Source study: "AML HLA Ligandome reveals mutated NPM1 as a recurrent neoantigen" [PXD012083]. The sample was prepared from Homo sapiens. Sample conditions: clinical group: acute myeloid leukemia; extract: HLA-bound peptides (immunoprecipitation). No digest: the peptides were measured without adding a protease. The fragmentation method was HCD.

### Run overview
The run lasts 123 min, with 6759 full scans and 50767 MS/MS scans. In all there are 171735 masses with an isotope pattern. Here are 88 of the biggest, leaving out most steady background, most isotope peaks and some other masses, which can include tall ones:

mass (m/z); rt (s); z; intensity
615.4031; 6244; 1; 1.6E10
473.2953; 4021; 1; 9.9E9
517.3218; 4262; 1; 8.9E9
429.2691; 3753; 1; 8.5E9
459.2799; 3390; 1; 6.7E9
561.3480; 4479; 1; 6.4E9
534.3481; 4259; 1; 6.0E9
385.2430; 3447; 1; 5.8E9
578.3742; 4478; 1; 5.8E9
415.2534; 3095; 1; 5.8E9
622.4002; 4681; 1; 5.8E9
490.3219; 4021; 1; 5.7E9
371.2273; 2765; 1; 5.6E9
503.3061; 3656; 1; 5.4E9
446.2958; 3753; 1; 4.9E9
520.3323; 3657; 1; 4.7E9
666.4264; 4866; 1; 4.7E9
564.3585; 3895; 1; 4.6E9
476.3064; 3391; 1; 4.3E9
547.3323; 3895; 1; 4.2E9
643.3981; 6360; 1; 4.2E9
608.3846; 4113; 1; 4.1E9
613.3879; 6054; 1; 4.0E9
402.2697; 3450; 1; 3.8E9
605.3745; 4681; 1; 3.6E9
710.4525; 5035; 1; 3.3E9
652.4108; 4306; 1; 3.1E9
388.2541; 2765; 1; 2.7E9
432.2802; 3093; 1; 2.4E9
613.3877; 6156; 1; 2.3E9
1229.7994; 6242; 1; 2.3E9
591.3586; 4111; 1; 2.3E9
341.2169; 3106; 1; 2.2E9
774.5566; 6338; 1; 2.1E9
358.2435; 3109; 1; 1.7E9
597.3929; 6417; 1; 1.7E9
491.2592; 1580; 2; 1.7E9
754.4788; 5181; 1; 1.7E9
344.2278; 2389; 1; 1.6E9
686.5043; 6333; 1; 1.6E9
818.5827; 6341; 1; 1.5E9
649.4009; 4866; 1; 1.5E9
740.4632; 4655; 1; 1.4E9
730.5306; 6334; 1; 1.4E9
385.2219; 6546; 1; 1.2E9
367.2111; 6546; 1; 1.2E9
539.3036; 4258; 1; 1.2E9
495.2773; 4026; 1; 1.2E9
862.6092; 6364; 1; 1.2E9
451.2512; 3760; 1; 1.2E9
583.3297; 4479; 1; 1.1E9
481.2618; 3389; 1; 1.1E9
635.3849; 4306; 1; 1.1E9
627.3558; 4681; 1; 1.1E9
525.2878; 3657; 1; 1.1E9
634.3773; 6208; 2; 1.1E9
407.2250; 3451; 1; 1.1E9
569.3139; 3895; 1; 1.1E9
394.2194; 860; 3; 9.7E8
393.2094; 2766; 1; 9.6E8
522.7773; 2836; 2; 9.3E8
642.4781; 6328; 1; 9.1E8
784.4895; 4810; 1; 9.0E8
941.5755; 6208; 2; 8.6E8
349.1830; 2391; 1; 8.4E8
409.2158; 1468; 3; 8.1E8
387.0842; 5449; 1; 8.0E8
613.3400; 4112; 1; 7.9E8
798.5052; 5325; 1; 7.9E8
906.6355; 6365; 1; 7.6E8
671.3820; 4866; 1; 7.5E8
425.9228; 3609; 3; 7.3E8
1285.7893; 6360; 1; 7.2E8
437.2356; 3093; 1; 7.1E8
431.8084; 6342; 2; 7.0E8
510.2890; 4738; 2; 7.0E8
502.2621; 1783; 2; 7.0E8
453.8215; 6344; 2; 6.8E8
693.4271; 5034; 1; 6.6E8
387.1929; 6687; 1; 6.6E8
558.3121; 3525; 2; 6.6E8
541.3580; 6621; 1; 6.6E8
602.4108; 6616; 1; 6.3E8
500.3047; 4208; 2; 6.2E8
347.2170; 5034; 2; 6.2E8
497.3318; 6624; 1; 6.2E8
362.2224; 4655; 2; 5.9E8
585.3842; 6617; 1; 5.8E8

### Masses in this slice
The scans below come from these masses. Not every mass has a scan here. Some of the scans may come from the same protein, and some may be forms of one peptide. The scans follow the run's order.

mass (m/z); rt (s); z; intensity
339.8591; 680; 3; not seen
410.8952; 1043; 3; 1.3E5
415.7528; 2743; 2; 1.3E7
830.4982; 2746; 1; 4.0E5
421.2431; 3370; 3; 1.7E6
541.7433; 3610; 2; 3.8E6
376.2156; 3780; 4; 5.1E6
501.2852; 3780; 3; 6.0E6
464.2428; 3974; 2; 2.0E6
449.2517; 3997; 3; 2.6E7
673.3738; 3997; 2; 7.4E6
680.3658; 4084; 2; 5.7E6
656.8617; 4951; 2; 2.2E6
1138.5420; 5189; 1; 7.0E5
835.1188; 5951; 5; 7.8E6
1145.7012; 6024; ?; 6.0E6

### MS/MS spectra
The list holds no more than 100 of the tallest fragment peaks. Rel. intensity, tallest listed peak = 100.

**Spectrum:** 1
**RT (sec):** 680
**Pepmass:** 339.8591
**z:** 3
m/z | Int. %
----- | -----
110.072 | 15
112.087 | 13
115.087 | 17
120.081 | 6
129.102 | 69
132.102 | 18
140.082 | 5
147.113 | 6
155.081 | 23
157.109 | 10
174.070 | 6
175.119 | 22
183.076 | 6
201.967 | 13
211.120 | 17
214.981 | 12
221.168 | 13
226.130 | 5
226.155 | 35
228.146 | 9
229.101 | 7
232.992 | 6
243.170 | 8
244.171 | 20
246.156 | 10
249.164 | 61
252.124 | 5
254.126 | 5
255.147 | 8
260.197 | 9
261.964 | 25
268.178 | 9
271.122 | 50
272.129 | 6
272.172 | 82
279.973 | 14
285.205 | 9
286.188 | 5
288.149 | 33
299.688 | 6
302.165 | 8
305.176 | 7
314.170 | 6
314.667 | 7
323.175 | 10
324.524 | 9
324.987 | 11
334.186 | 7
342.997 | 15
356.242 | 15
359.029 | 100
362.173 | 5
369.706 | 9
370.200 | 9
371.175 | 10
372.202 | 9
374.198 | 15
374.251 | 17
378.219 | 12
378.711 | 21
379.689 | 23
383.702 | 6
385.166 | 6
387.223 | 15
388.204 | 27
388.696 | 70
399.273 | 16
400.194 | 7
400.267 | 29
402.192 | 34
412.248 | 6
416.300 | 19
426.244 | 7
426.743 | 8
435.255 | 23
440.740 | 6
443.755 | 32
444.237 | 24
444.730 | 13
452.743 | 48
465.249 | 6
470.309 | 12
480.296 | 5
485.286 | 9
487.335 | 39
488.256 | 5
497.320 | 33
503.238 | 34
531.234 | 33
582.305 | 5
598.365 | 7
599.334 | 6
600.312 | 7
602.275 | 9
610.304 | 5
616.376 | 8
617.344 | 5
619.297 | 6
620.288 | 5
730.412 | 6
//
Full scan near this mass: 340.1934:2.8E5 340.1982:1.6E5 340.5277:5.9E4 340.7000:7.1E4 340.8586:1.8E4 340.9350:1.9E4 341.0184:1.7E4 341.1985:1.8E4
Fragment annotation: y1 132.10, y2 260.20, y3 416.30, y4 487.34, y4^2+ 244.17, y5 616.38, y6 730.41, b2 288.15, b3 402.19, b4 531.23, b5 602.28, b6^2+ 379.69, y2-17 243.17, y3-17 399.27, y4-17 470.31, y5-18 598.37, y5-18^2+ 299.69, y7-17^2+ 435.26, b2-17 271.12, b3-17 385.17, b6-17^2+ 371.18, a3 374.20, a4 503.24, p-17^3+ 334.19, int(ARK) 356.24, int(RNE) 400.19, int(EARK) 485.29, immonium R-17 112.09
Top candidate: MRNEARKL
Estimated confidence: 99%
From: Pre-mRNA-splicing factor SYF2 (SYF2, O95926)

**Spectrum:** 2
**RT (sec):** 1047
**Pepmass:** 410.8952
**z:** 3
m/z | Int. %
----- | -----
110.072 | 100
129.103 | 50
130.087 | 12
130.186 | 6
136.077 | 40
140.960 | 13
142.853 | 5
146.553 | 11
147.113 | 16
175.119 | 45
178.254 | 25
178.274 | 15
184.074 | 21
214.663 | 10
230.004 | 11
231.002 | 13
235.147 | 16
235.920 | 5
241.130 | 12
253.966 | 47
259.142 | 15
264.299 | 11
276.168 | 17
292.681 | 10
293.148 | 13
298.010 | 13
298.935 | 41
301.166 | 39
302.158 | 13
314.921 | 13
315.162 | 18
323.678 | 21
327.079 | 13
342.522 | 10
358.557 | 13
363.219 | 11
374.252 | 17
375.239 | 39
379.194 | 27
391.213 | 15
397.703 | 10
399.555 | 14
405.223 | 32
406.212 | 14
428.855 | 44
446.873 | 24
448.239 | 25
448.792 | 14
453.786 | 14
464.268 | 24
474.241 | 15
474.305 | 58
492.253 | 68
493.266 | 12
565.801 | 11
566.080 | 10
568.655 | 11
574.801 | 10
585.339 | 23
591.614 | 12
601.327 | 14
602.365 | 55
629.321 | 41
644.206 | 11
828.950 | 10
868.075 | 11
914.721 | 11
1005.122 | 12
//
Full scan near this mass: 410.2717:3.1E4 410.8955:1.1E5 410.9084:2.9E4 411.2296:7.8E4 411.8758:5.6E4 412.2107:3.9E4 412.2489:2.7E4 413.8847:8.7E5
Fragment annotation: y1 175.12, y2 276.17, y3 375.24, y4 474.31, y5 602.37, b3 391.21, b4 492.25, b5 629.32, b5^2+ 315.16, b6^2+ 379.19, y2-17 259.14, y5-17 585.34, y5-18^2+ 292.68, y8-18^2+ 493.27, b4-18 474.24, a3 363.22, a5 601.33, p-17^3+ 405.22, immonium H 110.07, immonium Y 136.08
Top candidate: RAYTHQVVTR
Estimated confidence: 99%
From: Cyclin-dependent kinase 7 (CDK7, P50613)

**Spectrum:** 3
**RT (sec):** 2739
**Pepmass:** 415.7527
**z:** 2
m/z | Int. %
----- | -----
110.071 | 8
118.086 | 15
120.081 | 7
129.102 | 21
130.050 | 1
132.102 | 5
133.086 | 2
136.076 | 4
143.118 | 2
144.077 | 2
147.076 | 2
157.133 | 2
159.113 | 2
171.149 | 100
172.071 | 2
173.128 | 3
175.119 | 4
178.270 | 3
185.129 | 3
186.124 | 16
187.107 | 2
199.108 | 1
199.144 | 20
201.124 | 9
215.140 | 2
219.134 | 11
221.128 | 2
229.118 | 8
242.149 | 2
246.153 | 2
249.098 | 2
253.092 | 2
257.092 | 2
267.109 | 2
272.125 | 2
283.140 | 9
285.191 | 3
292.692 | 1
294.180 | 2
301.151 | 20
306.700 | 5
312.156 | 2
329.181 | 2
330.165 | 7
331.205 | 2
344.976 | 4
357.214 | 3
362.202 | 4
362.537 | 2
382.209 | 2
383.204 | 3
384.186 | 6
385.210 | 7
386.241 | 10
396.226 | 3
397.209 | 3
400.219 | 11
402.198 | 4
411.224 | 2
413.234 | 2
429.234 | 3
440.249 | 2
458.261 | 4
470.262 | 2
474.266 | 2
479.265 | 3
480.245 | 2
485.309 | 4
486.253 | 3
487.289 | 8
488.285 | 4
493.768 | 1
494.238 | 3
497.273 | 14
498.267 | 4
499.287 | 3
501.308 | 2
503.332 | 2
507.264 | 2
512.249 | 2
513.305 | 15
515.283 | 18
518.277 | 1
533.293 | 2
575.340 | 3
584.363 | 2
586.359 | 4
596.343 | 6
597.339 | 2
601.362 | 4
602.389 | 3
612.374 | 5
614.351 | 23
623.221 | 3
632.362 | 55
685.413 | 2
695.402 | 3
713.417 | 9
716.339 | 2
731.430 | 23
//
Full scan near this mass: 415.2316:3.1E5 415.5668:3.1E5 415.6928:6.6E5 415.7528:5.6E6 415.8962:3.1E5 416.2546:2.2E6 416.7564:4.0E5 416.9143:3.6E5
Fragment annotation: y1 118.09, y2 219.13, y5 575.34, y6 632.36, y7 731.43, b2 199.14, b5 499.29, b6 612.37, b7 713.42, b7^2+ 357.21, y2-18 201.12, y4-18 429.23, y6-18 614.35, b7-18 695.40, a2 171.15, int(GK) 186.12, int(LT) 215.14, int(DL) 229.12, int(VGK) 285.19, int(GKD) 301.15, int(DLT-18) 312.16, int(DLT) 330.17, int(VGKD) 400.22, int(KDLT) 458.26
Top candidate: VVGKDLTV
Estimated confidence: 99%
From: EKC/KEOPS complex subunit LAGE3 (LAGE3, Q14657)

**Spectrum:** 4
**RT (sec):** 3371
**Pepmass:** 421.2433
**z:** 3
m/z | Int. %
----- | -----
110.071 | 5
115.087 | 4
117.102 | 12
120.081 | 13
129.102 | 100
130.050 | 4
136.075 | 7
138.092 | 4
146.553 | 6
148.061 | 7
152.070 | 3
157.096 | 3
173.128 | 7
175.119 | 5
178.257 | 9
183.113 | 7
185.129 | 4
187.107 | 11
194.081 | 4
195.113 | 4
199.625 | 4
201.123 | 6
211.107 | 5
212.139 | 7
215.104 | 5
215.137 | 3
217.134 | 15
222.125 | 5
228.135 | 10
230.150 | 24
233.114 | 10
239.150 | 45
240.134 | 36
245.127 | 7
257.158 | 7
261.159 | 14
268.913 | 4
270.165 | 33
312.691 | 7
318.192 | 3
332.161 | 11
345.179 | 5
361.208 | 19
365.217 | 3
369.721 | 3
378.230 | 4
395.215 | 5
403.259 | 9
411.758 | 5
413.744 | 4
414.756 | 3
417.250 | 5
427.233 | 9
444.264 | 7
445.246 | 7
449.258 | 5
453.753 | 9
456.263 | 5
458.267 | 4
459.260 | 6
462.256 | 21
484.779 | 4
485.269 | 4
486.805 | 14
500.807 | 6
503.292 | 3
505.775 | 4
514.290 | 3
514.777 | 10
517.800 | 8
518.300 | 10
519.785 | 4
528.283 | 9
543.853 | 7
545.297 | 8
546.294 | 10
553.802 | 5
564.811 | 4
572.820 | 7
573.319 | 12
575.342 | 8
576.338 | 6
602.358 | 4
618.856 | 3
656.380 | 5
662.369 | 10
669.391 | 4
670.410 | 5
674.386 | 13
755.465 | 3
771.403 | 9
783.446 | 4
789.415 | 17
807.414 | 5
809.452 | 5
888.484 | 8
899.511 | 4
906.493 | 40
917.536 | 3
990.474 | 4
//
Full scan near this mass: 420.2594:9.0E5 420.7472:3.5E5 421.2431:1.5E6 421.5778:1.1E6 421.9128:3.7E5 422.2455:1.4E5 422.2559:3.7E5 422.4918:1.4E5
Fragment annotation: y2 233.11, y3 361.21, y4 462.26, y5 575.34, y6 662.37, y7 809.45, y8 906.49, y8^2+ 453.75, y9^2+ 517.80, b2 228.14, b10^2+ 572.82, y2-18 215.10, y8-18 888.48, y10-17^2+ 573.32, b2-17 211.11, b7-17 783.45, int(PFS) 332.16, int(TKD) 345.18, int(PFSL) 445.25, int(PFSLT) 546.29, int(PFSLTK) 674.39, immonium F 120.08, y9^2+ 13C 518.30
Top candidate: VQKPFSLTKDV
Estimated confidence: 99%
From: FAST kinase domain-containing protein 4 (TBRG4, Q969Z0)

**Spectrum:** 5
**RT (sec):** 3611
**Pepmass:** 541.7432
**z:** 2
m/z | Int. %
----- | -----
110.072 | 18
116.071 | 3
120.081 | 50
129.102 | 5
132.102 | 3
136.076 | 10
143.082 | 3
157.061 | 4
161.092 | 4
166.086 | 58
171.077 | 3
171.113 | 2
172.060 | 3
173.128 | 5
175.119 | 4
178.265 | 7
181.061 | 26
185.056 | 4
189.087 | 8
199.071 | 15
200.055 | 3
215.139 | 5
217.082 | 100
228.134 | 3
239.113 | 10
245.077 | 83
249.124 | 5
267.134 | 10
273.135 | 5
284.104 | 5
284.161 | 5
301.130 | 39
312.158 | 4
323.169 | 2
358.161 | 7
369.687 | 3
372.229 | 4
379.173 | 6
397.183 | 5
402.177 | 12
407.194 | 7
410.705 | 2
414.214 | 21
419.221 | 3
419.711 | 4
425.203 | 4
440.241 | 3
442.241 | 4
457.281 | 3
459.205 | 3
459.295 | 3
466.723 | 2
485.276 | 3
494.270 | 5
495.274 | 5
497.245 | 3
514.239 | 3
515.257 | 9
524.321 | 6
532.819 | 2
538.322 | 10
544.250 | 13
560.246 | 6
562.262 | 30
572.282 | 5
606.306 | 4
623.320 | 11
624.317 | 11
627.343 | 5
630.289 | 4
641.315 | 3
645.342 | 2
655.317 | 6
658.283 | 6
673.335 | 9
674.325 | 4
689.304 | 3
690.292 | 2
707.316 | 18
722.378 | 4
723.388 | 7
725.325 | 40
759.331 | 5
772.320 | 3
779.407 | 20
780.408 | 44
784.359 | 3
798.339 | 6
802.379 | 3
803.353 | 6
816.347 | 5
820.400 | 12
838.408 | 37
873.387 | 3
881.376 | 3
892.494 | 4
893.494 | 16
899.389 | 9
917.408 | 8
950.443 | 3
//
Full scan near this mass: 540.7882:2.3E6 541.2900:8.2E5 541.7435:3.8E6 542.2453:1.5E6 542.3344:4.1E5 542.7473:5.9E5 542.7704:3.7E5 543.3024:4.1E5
Fragment annotation: y1 166.09, y2 267.13, y4 425.20, y5 562.26, y6 725.33, y7 838.41, y7^2+ 419.71, b2 245.08, b3 358.16, b5 658.28, b6 759.33, b7 816.35, b8 917.41, b8^2+ 459.21, y2-18 249.12, y4-18 407.19, y5-18 544.25, y6-18 707.32, y7-18 820.40, y7-18^2+ 410.71, b7-18 798.34, b8-18 899.39, a2 217.08, a5 630.29, int(HT) 239.11, int(YH-28) 273.14, int(YH) 301.13, int(HTGT) 397.18, int(YHT) 402.18, int(IYH) 414.21, immonium H 110.07, immonium F 120.08, immonium Y 136.08
Top candidate: DEIYHTGTF
Estimated confidence: 99%
From: Lon protease homolog, mitochondrial (LONP1, P36776)

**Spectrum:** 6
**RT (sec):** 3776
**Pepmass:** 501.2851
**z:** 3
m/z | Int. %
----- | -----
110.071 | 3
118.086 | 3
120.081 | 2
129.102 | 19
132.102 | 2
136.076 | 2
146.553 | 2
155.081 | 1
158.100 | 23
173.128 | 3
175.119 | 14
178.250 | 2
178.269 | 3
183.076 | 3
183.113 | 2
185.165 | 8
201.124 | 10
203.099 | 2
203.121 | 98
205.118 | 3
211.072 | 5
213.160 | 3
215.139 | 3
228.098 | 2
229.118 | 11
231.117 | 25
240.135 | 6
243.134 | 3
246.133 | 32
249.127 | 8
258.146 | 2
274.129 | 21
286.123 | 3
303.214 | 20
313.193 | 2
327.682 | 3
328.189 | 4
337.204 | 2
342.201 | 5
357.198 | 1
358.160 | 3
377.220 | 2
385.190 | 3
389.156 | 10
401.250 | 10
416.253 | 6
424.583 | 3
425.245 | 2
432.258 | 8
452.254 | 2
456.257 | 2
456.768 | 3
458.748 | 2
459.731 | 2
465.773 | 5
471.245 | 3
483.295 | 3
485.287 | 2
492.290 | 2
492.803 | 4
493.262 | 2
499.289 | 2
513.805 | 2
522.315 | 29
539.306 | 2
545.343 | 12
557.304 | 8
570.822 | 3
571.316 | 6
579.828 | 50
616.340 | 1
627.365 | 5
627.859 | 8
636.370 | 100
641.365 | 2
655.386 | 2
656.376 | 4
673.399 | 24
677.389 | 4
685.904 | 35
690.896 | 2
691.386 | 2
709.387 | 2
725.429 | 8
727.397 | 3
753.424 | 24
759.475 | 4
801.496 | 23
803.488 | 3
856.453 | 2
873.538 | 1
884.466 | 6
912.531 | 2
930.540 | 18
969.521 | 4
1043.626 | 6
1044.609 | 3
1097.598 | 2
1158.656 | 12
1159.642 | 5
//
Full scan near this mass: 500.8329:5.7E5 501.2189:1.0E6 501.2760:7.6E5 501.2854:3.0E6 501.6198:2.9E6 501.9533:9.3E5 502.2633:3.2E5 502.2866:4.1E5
Fragment annotation: y1 175.12, y2 303.21, y3 432.26, y4 545.34, y5 673.40, y5^2+ 337.20, y6 801.50, y6^2+ 401.25, y7 930.54, y7^2+ 465.77, y8 1043.63, y8^2+ 522.32, y9 1158.66, y9^2+ 579.83, y10^2+ 636.37, y10^3+ 424.58, y11^2+ 685.90, b2 231.12, y5-18 655.39, y5-17 656.38, y7-18 912.53, y7-18^2+ 456.77, y8-17^2+ 513.81, y9-18^2+ 570.82, y9-17^2+ 571.32, y10-18^2+ 627.37, y10-17^2+ 627.86, y11-17^2+ 677.39, a2 203.12, int(VI-28) 185.17, int(ID-28) 201.12, int(VI) 213.16, int(LE-28) 215.14, int(ID) 229.12, int(EK-18) 240.14, int(LE) 243.13, int(EK) 258.15, int(VID) 328.19, int(IDL) 342.20, int(DLE) 358.16, int(IDLE) 471.25, int(LEKQ) 499.29
Top candidate: MVIDLEKQIEKR
Estimated confidence: 99%
From: Pre-mRNA-splicing factor SYF2 (SYF2, O95926)

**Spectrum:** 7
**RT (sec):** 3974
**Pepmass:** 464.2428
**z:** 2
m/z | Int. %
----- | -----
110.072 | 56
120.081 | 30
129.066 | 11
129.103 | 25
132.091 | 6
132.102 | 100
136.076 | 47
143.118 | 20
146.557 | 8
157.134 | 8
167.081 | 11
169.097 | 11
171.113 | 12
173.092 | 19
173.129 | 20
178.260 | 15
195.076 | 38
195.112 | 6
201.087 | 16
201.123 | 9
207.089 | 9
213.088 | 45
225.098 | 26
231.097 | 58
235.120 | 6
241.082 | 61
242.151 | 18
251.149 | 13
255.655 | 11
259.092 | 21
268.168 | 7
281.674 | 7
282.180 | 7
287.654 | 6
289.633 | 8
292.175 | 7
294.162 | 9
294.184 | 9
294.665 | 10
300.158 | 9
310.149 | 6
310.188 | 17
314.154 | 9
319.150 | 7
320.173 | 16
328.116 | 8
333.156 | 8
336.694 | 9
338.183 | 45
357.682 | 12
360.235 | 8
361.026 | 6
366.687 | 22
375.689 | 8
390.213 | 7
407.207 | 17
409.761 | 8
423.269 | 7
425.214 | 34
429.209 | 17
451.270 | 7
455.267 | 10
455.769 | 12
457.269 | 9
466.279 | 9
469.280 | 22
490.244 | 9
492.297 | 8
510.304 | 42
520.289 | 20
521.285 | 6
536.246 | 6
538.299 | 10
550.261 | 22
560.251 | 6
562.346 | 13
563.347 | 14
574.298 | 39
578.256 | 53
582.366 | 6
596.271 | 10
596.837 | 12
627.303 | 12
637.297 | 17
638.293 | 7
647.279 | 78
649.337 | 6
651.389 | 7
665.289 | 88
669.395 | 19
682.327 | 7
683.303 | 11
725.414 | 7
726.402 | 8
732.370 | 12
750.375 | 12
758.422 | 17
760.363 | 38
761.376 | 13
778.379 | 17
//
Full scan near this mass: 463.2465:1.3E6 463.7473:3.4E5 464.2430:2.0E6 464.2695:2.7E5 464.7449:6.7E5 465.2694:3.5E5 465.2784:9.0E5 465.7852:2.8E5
Fragment annotation: y1 132.10, y4 469.28, y5 582.37, y6 669.40, b2 259.09, b5 596.27, b6 683.30, y4-18 451.27, y6-18 651.39, b2-18 241.08, b3-18 328.12, b5-18 578.26, b5-18^2+ 289.63, b6-18 665.29, b7-18 778.38, a2 231.10, int(SLH-18) 320.17, int(SLH) 338.18, int(SLHS) 425.21, immonium H 110.07
Top candidate: EESLHSIL
Estimated confidence: 95%
From: Protein HIRA (HIRA, P54198)

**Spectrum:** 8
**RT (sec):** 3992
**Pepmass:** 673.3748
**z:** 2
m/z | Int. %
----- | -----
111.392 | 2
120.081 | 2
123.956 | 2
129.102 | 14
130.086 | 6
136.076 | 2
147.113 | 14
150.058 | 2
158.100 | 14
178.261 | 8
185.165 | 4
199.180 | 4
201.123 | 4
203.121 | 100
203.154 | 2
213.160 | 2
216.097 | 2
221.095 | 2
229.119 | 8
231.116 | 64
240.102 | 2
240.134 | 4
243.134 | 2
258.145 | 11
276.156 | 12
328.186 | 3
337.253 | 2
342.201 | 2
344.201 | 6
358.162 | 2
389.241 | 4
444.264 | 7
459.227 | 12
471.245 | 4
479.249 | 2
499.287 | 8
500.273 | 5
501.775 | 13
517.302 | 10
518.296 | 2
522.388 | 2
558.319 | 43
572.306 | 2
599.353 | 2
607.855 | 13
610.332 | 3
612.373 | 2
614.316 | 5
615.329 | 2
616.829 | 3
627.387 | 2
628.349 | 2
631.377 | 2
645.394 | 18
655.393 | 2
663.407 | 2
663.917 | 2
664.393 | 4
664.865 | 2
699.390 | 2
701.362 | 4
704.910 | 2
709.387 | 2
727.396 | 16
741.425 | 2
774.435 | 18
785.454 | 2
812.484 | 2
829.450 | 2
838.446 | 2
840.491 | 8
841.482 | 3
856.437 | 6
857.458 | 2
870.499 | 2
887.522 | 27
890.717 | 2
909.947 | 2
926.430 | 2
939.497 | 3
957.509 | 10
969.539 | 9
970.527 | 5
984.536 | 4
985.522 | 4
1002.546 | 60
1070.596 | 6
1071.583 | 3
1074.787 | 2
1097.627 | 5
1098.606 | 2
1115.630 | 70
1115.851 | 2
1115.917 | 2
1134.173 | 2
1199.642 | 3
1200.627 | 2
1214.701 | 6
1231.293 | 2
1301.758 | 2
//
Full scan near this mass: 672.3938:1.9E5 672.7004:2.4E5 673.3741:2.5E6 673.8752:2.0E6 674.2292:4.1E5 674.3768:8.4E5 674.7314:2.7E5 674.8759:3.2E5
Against scan 6, this peptide measures about 156.10 Da lighter. Shared peaks include that scan's b2. Moved by the same mass: scan 6's y2 to 147.11 (y1 here), y3 to 276.16 (y2 here), y4 to 389.24 (y3 here), y5 to 517.30 (y4 here), y6 to 645.39 (y5 here).
Fragment annotation: y1 147.11, y2 276.16, y3 389.24, y4 517.30, y5 645.39, y6 774.44, y7 887.52, y7^2+ 444.26, y8 1002.55, y8^2+ 501.78, y9 1115.63, y9^2+ 558.32, y10 1214.70, y10^2+ 607.86, b2 231.12, b3 344.20, b4 459.23, b5 572.31, b6 701.36, b7 829.45, b8 957.51, b9 1070.60, b10 1199.64, y1-18 129.10, y1-17 130.09, y2-18 258.15, y4-18 499.29, y4-17 500.27, y5-18 627.39, y7-17 870.50, y8-18 984.54, y8-17 985.52, y9-18 1097.63, y9-17 1098.61, b8-18 939.50, a2 203.12, p-17^2+ 664.87, int(VI-28) 185.17, int(ID-28) 201.12, int(VI) 213.16, int(ID) 229.12, int(LE) 243.13, int(VID) 328.19, int(IDL) 342.20, int(DLE) 358.16, int(IDLE) 471.25
Top candidate: MVIDLEKQIEK
Estimated confidence: 99%
From: Pre-mRNA-splicing factor SYF2 (SYF2, O95926)

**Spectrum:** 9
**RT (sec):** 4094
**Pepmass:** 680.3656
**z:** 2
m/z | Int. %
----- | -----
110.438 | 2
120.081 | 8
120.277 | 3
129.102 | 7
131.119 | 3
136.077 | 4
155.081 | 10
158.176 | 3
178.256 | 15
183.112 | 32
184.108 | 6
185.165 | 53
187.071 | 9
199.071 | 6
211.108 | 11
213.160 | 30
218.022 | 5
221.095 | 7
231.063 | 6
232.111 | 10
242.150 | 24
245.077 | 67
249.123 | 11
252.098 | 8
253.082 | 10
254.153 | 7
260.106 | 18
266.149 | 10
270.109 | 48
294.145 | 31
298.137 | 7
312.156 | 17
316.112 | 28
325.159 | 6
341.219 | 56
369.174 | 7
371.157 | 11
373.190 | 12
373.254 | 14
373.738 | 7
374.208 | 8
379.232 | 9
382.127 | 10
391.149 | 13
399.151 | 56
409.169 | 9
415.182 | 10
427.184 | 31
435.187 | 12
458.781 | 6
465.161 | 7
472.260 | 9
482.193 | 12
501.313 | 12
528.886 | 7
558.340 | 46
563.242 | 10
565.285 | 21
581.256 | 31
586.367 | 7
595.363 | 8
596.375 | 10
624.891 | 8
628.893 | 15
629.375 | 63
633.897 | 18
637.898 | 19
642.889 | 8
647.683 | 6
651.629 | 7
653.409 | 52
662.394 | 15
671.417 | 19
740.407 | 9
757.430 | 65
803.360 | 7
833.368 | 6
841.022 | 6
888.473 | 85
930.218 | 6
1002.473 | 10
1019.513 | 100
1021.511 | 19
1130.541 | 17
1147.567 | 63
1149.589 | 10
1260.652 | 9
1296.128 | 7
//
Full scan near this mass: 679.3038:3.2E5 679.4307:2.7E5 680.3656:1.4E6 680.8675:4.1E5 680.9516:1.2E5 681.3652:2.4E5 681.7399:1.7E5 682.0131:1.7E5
Fragment annotation: y3 373.25, y4 501.31, y5 558.34, y6 629.38, y7 757.43, y8 888.47, y9 1019.51, y10 1147.57, y11 1260.65, b2 213.16, b3 341.22, b4 472.26, y7-17 740.41, y9-17 1002.47, y10-17 1130.54, a2 185.17, int(LQM) 373.19, int(QMM) 391.15
Top candidate: VLQMMQAGQRVV
Estimated confidence: 99%
From: Lon protease homolog, mitochondrial (LONP1, P36776)

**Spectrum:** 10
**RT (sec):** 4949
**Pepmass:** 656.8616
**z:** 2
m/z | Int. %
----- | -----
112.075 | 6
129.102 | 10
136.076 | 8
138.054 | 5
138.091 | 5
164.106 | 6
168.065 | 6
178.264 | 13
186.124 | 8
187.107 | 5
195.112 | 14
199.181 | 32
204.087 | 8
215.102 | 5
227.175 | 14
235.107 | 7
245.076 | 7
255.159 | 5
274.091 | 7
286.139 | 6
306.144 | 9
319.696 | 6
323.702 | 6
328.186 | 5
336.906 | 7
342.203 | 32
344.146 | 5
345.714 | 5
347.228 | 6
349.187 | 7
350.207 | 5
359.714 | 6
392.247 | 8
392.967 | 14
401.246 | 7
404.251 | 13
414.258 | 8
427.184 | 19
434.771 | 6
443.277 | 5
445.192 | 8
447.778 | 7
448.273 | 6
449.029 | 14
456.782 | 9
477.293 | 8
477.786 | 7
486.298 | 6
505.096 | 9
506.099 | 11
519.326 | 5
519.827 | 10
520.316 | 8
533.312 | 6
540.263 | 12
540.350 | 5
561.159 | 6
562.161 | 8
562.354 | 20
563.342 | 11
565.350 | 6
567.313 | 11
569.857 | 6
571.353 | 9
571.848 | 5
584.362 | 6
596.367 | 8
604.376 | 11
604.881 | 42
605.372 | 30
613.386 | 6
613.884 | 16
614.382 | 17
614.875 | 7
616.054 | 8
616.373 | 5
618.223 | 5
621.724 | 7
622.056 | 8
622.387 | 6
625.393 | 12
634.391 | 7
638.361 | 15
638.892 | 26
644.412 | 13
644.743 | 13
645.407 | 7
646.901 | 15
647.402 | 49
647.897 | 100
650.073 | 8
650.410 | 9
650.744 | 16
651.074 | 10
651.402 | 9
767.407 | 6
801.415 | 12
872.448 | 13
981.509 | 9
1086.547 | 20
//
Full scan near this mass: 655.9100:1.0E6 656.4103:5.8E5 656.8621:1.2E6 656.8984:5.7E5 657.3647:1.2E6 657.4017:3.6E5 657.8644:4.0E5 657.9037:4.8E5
Fragment annotation: y3 347.23, y4 404.25, y5 567.31, y7 801.42, y8 872.45, y10 1086.55, b2 227.18, b3 342.20, a2 199.18, immonium Y 136.08
Top candidate: LLDVAYAYGKLS
Estimated confidence: 99%
From: FAST kinase domain-containing protein 4 (TBRG4, Q969Z0)

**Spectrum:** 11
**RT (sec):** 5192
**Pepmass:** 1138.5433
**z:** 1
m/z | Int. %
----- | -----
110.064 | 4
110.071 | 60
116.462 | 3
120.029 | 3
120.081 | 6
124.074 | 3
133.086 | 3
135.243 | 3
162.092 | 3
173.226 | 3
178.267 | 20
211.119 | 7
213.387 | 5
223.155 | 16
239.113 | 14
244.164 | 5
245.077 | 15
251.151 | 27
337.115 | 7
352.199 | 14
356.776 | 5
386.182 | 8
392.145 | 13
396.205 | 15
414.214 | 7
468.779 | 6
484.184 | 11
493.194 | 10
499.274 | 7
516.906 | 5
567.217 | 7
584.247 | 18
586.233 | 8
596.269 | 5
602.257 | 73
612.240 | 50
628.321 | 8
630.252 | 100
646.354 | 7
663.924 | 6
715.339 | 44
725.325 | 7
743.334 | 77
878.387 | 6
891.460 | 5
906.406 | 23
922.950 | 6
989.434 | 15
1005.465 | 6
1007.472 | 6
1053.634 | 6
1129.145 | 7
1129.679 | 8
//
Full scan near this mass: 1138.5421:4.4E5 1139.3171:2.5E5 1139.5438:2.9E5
Fragment annotation: y5 646.35, b2 245.08, b3 392.15, b4 493.19, b5 630.25, b6 743.33, b7 906.41, b5-18 612.24, b6-18 725.33, b8-18 989.43, a5 602.26, a6 715.34, int(TH-28) 211.12, int(HL-28) 223.16, int(TH) 239.11, int(HL) 251.15, int(THL) 352.20, int(FTH) 386.18, int(HLY) 414.21, immonium H 110.07, immonium F 120.08
Top candidate: DEFTHLYTL
Estimated confidence: 99%
From: Calreticulin (CALR, P27797)

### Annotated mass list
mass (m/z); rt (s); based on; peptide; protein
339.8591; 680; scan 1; MRNEARKL; SYF2
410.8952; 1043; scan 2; RAYTHQVVTR; CDK7
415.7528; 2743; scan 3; VVGKDLTV; LAGE3
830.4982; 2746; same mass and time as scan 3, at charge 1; VVGKDLTV; LAGE3
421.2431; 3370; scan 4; VQKPFSLTKDV; TBRG4
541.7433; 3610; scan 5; DEIYHTGTF; LONP1
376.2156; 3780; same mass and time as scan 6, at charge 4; MVIDLEKQIEKR; SYF2
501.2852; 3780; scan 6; MVIDLEKQIEKR; SYF2
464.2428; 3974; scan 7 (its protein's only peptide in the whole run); EESLHSIL; HIRA (rests on one peptide)
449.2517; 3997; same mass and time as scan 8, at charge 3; MVIDLEKQIEK; SYF2
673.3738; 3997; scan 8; MVIDLEKQIEK; SYF2
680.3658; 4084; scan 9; VLQMMQAGQRVV; LONP1
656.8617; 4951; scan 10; LLDVAYAYGKLS; TBRG4
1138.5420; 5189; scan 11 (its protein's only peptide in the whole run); DEFTHLYTL; CALR (rests on one peptide)
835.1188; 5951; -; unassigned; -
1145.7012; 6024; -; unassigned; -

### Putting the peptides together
- Scans 1, 6 and 8: 3 peptides of Pre-mRNA-splicing factor SYF2 (SYF2, O95926). These scans cover residues 43-50 and 182-193 of its 243 residues.
- Scans 4 and 10: 2 peptides of FAST kinase domain-containing protein 4 (TBRG4, Q969Z0). These scans cover residues 284-306 of its 631 residues.
- Scans 5 and 9: 2 peptides of Lon protease homolog, mitochondrial (LONP1, P36776). These scans cover residues 183-191 and 314-325 of its 959 residues.